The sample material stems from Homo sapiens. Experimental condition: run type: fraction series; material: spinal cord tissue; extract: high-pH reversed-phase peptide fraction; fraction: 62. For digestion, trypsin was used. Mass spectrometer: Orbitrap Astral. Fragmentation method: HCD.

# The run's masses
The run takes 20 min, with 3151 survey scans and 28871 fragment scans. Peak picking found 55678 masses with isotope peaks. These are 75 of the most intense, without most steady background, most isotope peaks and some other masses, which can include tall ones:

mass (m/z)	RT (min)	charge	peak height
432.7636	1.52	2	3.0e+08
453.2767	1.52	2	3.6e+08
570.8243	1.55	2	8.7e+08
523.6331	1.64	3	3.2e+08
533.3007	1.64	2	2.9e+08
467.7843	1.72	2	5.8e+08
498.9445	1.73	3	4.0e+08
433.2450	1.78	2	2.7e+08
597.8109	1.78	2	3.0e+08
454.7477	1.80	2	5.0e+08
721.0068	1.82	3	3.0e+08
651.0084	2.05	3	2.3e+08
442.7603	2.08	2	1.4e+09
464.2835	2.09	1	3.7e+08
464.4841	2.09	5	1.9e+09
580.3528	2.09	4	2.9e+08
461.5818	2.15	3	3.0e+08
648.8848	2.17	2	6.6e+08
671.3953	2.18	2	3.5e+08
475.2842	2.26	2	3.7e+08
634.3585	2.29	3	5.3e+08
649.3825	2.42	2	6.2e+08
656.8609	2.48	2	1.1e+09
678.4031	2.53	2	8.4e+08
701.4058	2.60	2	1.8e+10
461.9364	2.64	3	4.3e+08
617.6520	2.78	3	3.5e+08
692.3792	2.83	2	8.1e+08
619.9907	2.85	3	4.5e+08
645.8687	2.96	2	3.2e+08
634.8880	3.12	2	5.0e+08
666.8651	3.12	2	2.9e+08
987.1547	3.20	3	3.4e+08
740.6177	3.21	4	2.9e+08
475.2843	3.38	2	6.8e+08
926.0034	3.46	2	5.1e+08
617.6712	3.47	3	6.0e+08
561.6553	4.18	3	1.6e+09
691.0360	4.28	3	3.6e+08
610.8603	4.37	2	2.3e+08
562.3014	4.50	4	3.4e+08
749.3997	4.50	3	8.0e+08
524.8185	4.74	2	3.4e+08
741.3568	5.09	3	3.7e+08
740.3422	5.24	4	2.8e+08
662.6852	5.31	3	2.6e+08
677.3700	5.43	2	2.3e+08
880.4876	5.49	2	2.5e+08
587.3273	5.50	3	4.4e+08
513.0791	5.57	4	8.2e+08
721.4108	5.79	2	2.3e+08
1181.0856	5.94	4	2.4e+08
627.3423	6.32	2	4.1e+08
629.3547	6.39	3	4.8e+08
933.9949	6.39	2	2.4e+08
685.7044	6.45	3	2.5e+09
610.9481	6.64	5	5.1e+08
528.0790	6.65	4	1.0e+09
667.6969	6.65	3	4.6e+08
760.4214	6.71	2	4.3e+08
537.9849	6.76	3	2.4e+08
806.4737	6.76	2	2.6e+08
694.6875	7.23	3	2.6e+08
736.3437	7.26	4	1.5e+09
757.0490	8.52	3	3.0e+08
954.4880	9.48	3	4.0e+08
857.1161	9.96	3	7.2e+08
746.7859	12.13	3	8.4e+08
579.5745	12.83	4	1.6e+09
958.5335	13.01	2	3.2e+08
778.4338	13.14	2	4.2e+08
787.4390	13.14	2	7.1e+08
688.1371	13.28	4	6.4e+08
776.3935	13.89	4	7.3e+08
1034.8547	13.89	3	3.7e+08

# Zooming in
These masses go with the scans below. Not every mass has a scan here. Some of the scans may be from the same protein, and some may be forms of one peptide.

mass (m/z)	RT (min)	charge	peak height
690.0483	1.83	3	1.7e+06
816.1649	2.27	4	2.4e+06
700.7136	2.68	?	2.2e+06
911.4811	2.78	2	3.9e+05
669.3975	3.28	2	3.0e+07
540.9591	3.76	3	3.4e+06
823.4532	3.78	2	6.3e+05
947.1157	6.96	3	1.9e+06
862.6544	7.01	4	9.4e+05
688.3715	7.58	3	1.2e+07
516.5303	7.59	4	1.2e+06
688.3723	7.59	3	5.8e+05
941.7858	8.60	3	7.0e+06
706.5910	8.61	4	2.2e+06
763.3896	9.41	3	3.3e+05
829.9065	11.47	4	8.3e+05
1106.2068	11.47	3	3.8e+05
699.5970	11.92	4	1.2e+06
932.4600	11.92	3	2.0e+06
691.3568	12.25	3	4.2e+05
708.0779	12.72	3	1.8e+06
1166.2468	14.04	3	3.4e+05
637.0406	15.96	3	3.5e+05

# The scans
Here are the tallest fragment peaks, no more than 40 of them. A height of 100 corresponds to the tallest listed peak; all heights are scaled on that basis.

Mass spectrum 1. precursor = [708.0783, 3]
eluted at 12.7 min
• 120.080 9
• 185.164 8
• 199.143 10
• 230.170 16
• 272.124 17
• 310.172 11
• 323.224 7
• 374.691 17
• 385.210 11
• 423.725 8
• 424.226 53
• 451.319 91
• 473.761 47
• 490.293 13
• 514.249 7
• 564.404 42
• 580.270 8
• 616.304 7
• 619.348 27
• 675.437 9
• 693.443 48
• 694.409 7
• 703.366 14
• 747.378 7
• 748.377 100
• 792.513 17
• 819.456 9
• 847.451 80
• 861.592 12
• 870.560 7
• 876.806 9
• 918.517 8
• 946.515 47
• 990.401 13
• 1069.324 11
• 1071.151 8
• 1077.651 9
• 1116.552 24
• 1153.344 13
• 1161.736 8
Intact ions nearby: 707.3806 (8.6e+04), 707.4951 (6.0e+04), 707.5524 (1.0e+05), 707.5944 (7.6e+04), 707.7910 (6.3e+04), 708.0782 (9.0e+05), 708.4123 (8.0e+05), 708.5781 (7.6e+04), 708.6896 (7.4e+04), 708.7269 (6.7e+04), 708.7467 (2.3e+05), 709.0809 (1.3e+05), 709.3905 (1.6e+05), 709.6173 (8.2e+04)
Hits: {"[TMTpro]-NAEEVVVGDLVEIK[TMTpro]": 0.99}
Protein: Sodium/potassium-transporting ATPase subunit alpha-3 (ATP1A3, P13637)
Fragment assignments: 748.377 b4; 451.319 y1; 847.451 b5; 693.443 y3; 946.515 b6; 564.404 y2; 792.513 y4; 272.124 internal VGD; 490.293 b2; 385.210 internal VGDL; 199.143 internal VV; 819.456 a5; 1077.651 y7; 675.437 y3-H2O; 918.517 a6

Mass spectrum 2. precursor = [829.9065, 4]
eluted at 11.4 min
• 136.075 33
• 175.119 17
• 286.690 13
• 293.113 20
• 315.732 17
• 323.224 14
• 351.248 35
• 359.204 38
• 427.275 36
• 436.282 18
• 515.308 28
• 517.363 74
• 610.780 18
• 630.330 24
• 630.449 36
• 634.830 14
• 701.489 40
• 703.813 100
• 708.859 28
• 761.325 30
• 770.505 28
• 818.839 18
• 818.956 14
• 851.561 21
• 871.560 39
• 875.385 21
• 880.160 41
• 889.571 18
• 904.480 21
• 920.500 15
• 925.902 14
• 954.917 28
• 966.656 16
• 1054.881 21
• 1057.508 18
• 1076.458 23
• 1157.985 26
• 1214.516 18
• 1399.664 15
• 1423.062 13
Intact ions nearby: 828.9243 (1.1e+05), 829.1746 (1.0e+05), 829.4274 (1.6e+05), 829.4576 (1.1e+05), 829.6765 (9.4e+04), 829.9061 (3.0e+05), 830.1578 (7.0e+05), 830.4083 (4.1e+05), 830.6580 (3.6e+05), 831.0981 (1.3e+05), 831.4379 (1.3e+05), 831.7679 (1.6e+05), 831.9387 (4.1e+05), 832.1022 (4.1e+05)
Hits: {"[TMTpro]-LVIASTLYEDGTLDDGEYNPTDDRPSR": 0.99}
Protein: DNA-directed RNA polymerases I, II, and III subunit RPABC3 (POLR2H, P52434)
Fragment assignments: 703.813 y12 2+; 517.363 b2; 701.489 b4; 871.560 b6-H2O; 359.204 y3; 630.449 b3; 136.075 immonium Y; 761.325 y13 2+; 770.505 b5-H2O; 515.308 y4; 1157.985 y20 2+; 630.330 y5; 1076.458 y19 2+; 875.385 y15 2+; 293.113 internal YE; 1214.516 y21 2+; 889.571 b6; 610.780 y10 2+; 818.839 y14 2+; 1057.508 y9; 175.119 y1; 925.902 y16 2+

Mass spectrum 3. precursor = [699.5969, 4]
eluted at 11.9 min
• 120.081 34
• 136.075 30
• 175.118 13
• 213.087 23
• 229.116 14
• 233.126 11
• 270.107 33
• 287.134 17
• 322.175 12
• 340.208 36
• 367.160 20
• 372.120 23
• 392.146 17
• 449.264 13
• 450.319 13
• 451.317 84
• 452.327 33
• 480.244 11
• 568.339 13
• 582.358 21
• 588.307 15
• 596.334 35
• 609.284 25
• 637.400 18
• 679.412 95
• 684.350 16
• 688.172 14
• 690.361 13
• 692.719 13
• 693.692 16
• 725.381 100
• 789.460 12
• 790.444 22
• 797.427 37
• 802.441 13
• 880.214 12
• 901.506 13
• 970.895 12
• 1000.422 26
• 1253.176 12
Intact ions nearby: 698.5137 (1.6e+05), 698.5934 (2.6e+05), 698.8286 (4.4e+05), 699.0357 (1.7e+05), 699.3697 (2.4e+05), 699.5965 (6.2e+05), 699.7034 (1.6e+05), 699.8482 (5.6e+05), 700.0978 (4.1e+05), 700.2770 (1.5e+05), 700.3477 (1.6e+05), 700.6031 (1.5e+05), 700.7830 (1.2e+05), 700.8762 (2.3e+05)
Hits: {"[TMTpro]-SGFEPPGDIEFEDYTQPMK[TMTpro]": 0.90}
Protein: Formin-binding protein 1 (FNBP1, Q96RU3)
Fragment assignments: 725.381 b4; 679.412 y3; 451.317 y1; 340.208 y3 2+; 596.334 b3; 120.081 immonium F; 270.107 internal PGD; 136.075 immonium Y; 609.284 internal PPGDIE; 790.444 y4-NH3; 582.358 y2; 367.160 internal PPGD; 392.146 internal FED; 229.116 internal DI; 449.264 b2; 568.339 a3; 789.460 y4-H2O; 480.244 internal PPGDI

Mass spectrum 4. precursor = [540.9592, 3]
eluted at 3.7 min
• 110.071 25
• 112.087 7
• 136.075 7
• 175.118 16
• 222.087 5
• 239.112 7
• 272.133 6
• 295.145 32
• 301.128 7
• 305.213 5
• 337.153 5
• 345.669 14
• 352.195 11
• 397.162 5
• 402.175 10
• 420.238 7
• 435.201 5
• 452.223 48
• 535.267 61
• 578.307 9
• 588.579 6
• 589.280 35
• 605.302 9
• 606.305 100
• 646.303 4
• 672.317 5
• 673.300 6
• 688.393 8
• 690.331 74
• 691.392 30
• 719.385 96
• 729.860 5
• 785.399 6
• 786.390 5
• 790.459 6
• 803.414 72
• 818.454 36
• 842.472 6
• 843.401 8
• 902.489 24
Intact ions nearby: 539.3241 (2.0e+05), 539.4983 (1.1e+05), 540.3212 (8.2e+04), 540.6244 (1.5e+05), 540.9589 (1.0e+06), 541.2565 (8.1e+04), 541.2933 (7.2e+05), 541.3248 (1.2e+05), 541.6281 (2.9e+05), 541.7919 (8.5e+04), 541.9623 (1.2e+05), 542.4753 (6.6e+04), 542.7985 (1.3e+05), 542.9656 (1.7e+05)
Hits: {"[TMTpro]-DDALVITHYNR": 0.99}
Protein: Zinc finger protein ZPR1 (ZPR1, O75312)
Fragment assignments: 606.305 b3; 719.385 b4; 690.331 y5; 803.414 y6; 535.267 b2; 452.223 y3; 818.454 b5; 589.280 y4; 295.145 y4 2+; 691.392 a4; 110.071 immonium H; 902.489 y7; 175.118 y1; 345.669 y5 2+; 352.195 internal ITH; 402.175 internal THY; 578.307 a3; 136.075 immonium Y; 239.112 internal TH; 420.238 b1; 112.087 immonium R-NH3; 301.128 internal HY; 673.300 y5-NH3; 785.399 y6-H2O; 790.459 a5; 272.133 y2-NH3; 337.153 y5-NH3 2+; 435.201 y3-NH3; 786.390 y6-NH3; 305.213 intact tag; 672.317 y5-H2O

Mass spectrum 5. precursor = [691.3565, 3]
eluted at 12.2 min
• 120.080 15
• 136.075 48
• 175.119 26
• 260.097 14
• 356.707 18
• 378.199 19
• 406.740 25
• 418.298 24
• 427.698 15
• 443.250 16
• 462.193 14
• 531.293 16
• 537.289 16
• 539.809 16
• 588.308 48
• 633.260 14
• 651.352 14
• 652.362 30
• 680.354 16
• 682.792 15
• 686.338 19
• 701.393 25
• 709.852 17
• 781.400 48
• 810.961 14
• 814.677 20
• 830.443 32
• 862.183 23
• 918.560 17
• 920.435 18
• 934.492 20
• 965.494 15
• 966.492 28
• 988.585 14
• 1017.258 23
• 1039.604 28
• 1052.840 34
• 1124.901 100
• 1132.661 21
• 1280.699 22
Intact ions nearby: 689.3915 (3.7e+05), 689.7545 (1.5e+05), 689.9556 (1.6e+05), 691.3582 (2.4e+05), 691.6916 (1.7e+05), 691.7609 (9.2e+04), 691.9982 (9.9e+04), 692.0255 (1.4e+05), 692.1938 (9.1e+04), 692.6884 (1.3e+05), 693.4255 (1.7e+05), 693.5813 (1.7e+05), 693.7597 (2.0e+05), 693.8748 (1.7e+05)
Hits: {"[TMTpro]-EAFQ[Deamidated]NAYLELGGLGER": 0.80, "[TMTpro]-EAFQN[Deamidated]AYLELGGLGER": 0.15}
Protein: Sodium/potassium-transporting ATPase subunit alpha-3 (ATP1A3, P13637) (or a close relative)
Fragment assignments (first sequence): 136.075 immonium Y; 588.308 y6; 781.400 b4; 830.443 y8; 652.362 b3; 966.492 b6; 175.119 y1; 701.393 y7; 531.293 y5; 120.080 immonium F

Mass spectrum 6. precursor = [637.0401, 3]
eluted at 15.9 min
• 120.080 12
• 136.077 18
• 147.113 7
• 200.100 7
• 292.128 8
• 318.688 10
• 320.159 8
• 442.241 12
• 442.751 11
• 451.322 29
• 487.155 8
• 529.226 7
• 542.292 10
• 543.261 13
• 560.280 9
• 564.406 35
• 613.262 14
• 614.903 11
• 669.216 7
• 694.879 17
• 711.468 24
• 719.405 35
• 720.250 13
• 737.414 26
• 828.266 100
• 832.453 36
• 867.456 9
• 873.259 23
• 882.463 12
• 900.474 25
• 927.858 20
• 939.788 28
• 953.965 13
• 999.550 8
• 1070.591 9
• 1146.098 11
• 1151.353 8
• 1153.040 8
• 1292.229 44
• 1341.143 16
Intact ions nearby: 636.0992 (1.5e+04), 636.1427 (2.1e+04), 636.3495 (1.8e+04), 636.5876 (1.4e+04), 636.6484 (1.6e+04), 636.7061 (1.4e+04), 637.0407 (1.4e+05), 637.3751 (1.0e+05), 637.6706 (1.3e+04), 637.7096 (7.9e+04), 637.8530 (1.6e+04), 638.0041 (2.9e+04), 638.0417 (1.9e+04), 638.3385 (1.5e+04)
Hits: {"[TMTpro]-SIMTYVAQFLK[TMTpro]": 0.99}
Protein: Nesprin-1 (SYNE1, Q8NF91)
Fragment assignments: 719.405 b4-H2O; 564.406 y2; 451.322 y1; 737.414 b4; 900.474 b5; 711.468 y3; 136.077 immonium Y; 120.080 immonium F; 882.463 b5-H2O; 1070.591 b7; 999.550 b6

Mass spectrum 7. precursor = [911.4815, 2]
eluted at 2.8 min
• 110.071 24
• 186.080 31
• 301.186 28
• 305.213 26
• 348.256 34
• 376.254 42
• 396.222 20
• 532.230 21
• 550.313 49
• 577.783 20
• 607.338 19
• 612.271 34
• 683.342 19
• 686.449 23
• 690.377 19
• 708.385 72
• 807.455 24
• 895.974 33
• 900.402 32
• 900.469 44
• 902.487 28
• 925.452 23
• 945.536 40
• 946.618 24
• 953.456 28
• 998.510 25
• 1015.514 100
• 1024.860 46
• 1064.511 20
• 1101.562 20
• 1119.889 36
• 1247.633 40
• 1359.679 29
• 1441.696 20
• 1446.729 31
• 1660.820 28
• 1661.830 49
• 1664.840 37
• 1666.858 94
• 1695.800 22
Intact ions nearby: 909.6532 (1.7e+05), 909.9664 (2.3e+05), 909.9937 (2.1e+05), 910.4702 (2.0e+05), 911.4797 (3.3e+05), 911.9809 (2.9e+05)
Hits: {"[TMTpro]-ASSASVPAVGASAEGTR": 0.90}
Protein: Pantothenate kinase 2, mitochondrial (PANK2, Q9BZ23)
Fragment assignments: 1015.514 y11; 708.385 b5; 550.313 b3; 900.469 y10-H2O; 376.254 b1; 348.256 a1; 1446.729 y16; 1359.679 y15; 902.487 precursor-H2O 2+; 305.213 intact tag; 807.455 b6; 396.222 internal PAVGA; 690.377 b5-H2O

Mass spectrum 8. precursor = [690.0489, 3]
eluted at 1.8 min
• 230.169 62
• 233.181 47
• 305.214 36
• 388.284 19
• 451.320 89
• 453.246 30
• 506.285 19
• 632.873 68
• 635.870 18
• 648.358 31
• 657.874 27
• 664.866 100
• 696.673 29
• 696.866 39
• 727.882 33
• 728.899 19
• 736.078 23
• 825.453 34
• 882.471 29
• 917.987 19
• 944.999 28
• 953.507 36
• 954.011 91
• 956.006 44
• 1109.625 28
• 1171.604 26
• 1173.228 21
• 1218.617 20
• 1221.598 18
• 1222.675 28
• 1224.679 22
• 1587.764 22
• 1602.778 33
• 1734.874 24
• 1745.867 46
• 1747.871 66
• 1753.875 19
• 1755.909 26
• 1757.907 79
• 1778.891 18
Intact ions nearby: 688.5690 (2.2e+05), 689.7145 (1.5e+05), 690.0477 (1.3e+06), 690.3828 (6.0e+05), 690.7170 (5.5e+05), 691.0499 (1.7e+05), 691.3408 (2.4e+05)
Hits: {"[TMTpro]-NSK[TMTpro]EEEEYK[TMTpro]": 0.90}
Protein: Formin-binding protein 1 (FNBP1, Q96RU3)
Fragment assignments: 451.320 y1; 305.214 intact tag; 825.453 y8 2+; 727.882 b7 2+; 506.285 b2

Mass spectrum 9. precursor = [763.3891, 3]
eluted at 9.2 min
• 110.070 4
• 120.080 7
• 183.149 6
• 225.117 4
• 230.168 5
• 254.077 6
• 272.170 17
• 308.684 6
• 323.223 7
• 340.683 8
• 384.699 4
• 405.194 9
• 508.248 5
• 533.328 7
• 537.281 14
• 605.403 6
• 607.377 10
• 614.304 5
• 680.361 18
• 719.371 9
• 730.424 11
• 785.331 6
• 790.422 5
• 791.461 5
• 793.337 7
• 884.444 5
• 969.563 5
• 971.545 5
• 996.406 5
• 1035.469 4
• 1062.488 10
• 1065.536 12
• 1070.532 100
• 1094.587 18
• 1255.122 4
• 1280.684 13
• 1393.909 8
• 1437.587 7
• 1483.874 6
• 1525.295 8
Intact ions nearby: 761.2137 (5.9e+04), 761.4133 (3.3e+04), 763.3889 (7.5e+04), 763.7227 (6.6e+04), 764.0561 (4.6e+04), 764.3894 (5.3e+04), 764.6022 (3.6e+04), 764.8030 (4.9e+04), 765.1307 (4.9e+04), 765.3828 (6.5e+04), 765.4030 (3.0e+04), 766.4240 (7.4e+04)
Hits: {"[TMTpro]-EVM[Oxidation]PAQSMPLPTELGDPR": 0.90}
Protein: Protein AHNAK2 (AHNAK2, Q8IVF2)
Fragment assignments: 1094.587 y10; 680.361 b3; 272.170 y2; 533.328 b2; 884.444 y8

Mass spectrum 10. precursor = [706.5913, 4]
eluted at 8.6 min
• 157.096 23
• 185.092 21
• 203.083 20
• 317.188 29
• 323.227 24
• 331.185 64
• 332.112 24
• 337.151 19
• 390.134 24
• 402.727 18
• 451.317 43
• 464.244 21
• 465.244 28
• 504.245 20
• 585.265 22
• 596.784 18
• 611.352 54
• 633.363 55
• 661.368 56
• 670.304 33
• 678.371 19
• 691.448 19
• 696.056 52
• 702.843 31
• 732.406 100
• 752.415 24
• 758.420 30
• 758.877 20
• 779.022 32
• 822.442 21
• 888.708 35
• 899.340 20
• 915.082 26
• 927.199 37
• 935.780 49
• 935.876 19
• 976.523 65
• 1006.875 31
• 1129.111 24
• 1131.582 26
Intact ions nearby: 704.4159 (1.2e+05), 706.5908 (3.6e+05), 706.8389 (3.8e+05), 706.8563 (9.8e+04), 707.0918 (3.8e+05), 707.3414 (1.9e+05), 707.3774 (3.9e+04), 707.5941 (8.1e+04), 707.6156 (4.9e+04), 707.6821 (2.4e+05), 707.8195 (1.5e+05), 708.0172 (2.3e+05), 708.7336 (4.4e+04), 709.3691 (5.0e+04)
Hits: {"[TMTpro]-C[Carbamidomethyl]PVAMEEADDTVAPSSTFC[Carbamidomethyl]K[TMTpro]": 0.90}
Protein: Beta-arrestin-1 (ARRB1, P49407)
Fragment assignments: 732.406 b4; 661.368 b3; 611.352 y2; 451.317 y1; 758.420 y3; 465.244 b1; 390.134 internal MEE; 332.112 internal DDT; 758.877 y11 2+

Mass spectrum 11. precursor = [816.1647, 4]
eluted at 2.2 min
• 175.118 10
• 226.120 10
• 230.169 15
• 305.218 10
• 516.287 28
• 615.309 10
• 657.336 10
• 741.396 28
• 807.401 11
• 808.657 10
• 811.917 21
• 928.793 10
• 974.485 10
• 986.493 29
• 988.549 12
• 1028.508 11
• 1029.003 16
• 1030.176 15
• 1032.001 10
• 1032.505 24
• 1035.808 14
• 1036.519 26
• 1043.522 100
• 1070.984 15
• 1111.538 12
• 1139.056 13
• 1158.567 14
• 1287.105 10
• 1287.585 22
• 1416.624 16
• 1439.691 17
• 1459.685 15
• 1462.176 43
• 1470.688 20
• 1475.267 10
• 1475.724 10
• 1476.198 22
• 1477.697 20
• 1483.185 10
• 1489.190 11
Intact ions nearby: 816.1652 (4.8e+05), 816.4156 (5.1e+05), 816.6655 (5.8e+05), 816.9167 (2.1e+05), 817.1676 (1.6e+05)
Hits: {"[TMTpro]-GMK[TMTpro]DDK[TMTpro]EEEEDGTGSPQLNNR": 0.90}
Protein: Beta-arrestin-1 (ARRB1, P49407)
Fragment assignments: 1043.522 y10; 986.493 y9; 516.287 y4; 741.396 y6; 1287.585 y12; 811.917 precursor-NH3 4+; 1416.624 y13; 1111.538 y17 2+; 175.118 y1

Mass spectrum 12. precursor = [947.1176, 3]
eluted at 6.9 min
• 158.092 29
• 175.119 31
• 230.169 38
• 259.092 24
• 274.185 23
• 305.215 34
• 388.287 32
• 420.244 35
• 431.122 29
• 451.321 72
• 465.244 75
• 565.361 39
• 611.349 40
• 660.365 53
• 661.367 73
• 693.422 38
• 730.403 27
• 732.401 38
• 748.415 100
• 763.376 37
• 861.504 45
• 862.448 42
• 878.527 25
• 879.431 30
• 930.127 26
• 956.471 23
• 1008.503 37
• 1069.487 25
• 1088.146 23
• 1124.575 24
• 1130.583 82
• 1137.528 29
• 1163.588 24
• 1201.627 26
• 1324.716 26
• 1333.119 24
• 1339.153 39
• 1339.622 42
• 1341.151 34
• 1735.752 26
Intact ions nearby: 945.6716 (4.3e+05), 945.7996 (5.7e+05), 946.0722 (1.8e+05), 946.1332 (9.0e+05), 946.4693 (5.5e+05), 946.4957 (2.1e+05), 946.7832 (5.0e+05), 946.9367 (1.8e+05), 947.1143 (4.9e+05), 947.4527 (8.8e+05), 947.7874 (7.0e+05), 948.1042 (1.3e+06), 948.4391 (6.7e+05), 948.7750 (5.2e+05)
Against scan 10, the neutral mass is about 15.99 Da heavier. Shared peaks include that scan's b1, b3, b4, y1 and y2.
Hits: {"[TMTpro]-C[Carbamidomethyl]PVAM[Oxidation]EEADDTVAPSSTFC[Carbamidomethyl]K[TMTpro]": 0.90}
Protein: Beta-arrestin-1 (ARRB1, P49407)
Fragment assignments: 1130.583 y7; 465.244 b1; 661.367 b3; 451.321 y1; 611.349 y2; 732.401 b4; 305.215 intact tag; 879.431 b5; 1137.528 b7; 1201.627 y8

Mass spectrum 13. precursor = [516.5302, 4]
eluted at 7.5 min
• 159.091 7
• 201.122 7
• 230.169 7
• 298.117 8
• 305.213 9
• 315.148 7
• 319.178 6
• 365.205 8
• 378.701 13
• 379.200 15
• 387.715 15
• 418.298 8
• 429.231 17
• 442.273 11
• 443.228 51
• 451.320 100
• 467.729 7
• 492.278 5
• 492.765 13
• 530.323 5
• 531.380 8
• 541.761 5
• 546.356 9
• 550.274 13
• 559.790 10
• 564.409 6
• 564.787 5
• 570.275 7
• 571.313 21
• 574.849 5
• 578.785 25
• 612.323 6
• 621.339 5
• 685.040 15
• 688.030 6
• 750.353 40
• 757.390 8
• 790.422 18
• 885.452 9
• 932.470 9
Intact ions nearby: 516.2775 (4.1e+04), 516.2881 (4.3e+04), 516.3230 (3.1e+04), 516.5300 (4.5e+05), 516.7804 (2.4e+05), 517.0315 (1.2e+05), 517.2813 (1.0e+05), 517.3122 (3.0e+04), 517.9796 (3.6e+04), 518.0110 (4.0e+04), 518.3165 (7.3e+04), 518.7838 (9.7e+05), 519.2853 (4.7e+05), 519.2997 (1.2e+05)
Hits: {"[TMTpro]-HEWQVN[Deamidated]GLDDIK[TMTpro]": 0.99}
Protein: Cofilin-2 (CFL2, Q9Y281)
Fragment assignments: 451.320 y1; 443.228 b4 2+; 750.353 b10 2+; 578.785 b7 2+; 571.313 b2; 379.200 b3 2+; 492.765 b5 2+; 550.274 b6 2+; 442.273 b1; 305.213 intact tag; 885.452 b4; 757.390 b3; 159.091 immonium W; 570.275 b7-NH3 2+; 564.409 y2; 541.761 b6-NH3 2+

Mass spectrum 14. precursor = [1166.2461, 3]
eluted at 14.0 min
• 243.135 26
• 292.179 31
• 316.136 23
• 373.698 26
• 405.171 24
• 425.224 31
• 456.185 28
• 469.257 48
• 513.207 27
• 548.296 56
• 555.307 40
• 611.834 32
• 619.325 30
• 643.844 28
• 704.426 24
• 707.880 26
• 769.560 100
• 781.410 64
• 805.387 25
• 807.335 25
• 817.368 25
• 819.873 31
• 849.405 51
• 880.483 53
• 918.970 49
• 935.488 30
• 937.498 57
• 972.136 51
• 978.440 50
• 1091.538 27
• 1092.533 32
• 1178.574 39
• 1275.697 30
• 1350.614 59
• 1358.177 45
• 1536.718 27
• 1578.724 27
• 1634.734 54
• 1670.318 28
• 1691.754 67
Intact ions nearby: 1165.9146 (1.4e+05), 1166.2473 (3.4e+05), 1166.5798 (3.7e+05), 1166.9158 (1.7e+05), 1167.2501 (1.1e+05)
Hits: {"[TMTpro]-GFQSGVGRAGVLEELGPWGDSLEETGAATGSR with an M+2 precursor": 0.80, "[TMTpro]-GFQ[Deamidated]SGVGRAGVLEELGPWGDSLEETGAATGSR with an M+1 precursor": 0.10}
Protein: Protein AHNAK2 (AHNAK2, Q8IVF2)
Fragment assignments (first sequence): 781.410 b5; 1350.614 y14; 937.498 b7; 880.483 b6; 849.405 y9; 978.440 y10; 1178.574 y12; 1092.533 y11 isotope; 619.325 y7; 456.185 internal PWGD; 1091.538 y11; 1536.718 y15; 817.368 y16 2+

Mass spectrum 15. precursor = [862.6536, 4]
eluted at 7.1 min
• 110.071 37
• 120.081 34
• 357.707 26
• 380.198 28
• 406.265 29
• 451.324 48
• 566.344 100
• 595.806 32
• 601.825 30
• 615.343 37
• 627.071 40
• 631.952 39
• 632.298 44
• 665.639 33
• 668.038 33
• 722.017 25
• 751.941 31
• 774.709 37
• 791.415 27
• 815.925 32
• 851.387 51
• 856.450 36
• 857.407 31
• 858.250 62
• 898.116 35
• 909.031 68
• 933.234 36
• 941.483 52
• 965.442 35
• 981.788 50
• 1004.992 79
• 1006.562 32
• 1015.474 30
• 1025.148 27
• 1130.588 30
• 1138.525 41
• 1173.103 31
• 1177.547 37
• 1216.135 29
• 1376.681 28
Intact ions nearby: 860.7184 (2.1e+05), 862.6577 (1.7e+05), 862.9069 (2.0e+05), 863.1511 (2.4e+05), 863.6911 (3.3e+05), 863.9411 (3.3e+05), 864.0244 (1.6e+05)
Hits: {"[TMTpro]-HMWFDNQIHEADTTEDQSGTSFDK[TMTpro]": 0.90}
Protein: Sodium/potassium-transporting ATPase subunit alpha-3 (ATP1A3, P13637)
Fragment assignments: 566.344 y2; 941.483 y6-NH3; 451.324 y1; 632.298 b7 2+; 110.071 immonium H; 965.442 b13 2+; 120.081 immonium F; 857.407 b11 2+; 380.198 b3 2+; 1376.681 b8

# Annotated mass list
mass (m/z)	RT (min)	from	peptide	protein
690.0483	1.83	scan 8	[TMTpro]-NSK[TMTpro]EEEEYK[TMTpro]	FNBP1
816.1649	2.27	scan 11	[TMTpro]-GMK[TMTpro]DDK[TMTpro]EEEEDGTGSPQLNNR	ARRB1
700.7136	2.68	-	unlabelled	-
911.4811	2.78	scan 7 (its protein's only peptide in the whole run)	[TMTpro]-ASSASVPAVGASAEGTR	PANK2 (rests on one peptide)
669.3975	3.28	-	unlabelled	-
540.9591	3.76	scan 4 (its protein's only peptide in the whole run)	[TMTpro]-DDALVITHYNR	ZPR1 (rests on one peptide)
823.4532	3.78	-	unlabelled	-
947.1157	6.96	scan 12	[TMTpro]-C[Carbamidomethyl]PVAM[Oxidation]EEADDTVAPSSTFC[Carbamidomethyl]K[TMTpro]	ARRB1
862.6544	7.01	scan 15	[TMTpro]-HMWFDNQIHEADTTEDQSGTSFDK[TMTpro]	ATP1A3
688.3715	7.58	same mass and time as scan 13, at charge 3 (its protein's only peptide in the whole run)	[TMTpro]-HEWQVN[Deamidated]GLDDIK[TMTpro]	CFL2 (rests on one peptide)
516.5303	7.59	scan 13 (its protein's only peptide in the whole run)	[TMTpro]-HEWQVN[Deamidated]GLDDIK[TMTpro]	CFL2 (rests on one peptide)
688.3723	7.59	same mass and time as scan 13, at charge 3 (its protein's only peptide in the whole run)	[TMTpro]-HEWQVN[Deamidated]GLDDIK[TMTpro]	CFL2 (rests on one peptide)
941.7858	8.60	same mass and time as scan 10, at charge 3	[TMTpro]-C[Carbamidomethyl]PVAMEEADDTVAPSSTFC[Carbamidomethyl]K[TMTpro]	ARRB1
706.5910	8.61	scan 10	[TMTpro]-C[Carbamidomethyl]PVAMEEADDTVAPSSTFC[Carbamidomethyl]K[TMTpro]	ARRB1
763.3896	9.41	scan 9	[TMTpro]-EVM[Oxidation]PAQSMPLPTELGDPR	AHNAK2
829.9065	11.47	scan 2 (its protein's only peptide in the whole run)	[TMTpro]-LVIASTLYEDGTLDDGEYNPTDDRPSR	POLR2H (rests on one peptide)
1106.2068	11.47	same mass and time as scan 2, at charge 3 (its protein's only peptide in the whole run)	[TMTpro]-LVIASTLYEDGTLDDGEYNPTDDRPSR	POLR2H (rests on one peptide)
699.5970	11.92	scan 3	[TMTpro]-SGFEPPGDIEFEDYTQPMK[TMTpro]	FNBP1
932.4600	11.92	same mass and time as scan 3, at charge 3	[TMTpro]-SGFEPPGDIEFEDYTQPMK[TMTpro]	FNBP1
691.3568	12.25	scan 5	[TMTpro]-EAFQ[Deamidated]NAYLELGGLGER (site uncertain)	ATP1A3 (or a close relative)
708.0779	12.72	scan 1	[TMTpro]-NAEEVVVGDLVEIK[TMTpro]	ATP1A3
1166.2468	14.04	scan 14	[TMTpro]-GFQSGVGRAGVLEELGPWGDSLEETGAATGSR with an M+2 precursor (uncertain)	AHNAK2
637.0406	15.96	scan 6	[TMTpro]-SIMTYVAQFLK[TMTpro]	SYNE1

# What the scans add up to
- Scans 1, 5 and 15: 3 peptides of Sodium/potassium-transporting ATPase subunit alpha-3 (ATP1A3, P13637). These scans cover residues 171-184, 380-403 and 526-541 of its 1013 residues. 1 of the peptides could also come from a close relative.
- Scans 3 and 8: 2 peptides of Formin-binding protein 1 (FNBP1, Q96RU3). These scans cover residues 58-66 and 274-292 of its 617 residues.
- Scans 9 and 14: 2 peptides of Protein AHNAK2 (AHNAK2, Q8IVF2). These scans cover residues 345-376 and 386-403 of its 5795 residues.
- Scans 10, 11 and 12: 2 peptides of Beta-arrestin-1 (ARRB1, P49407). These scans cover residues 251-270 and 398-418 of its 418 residues.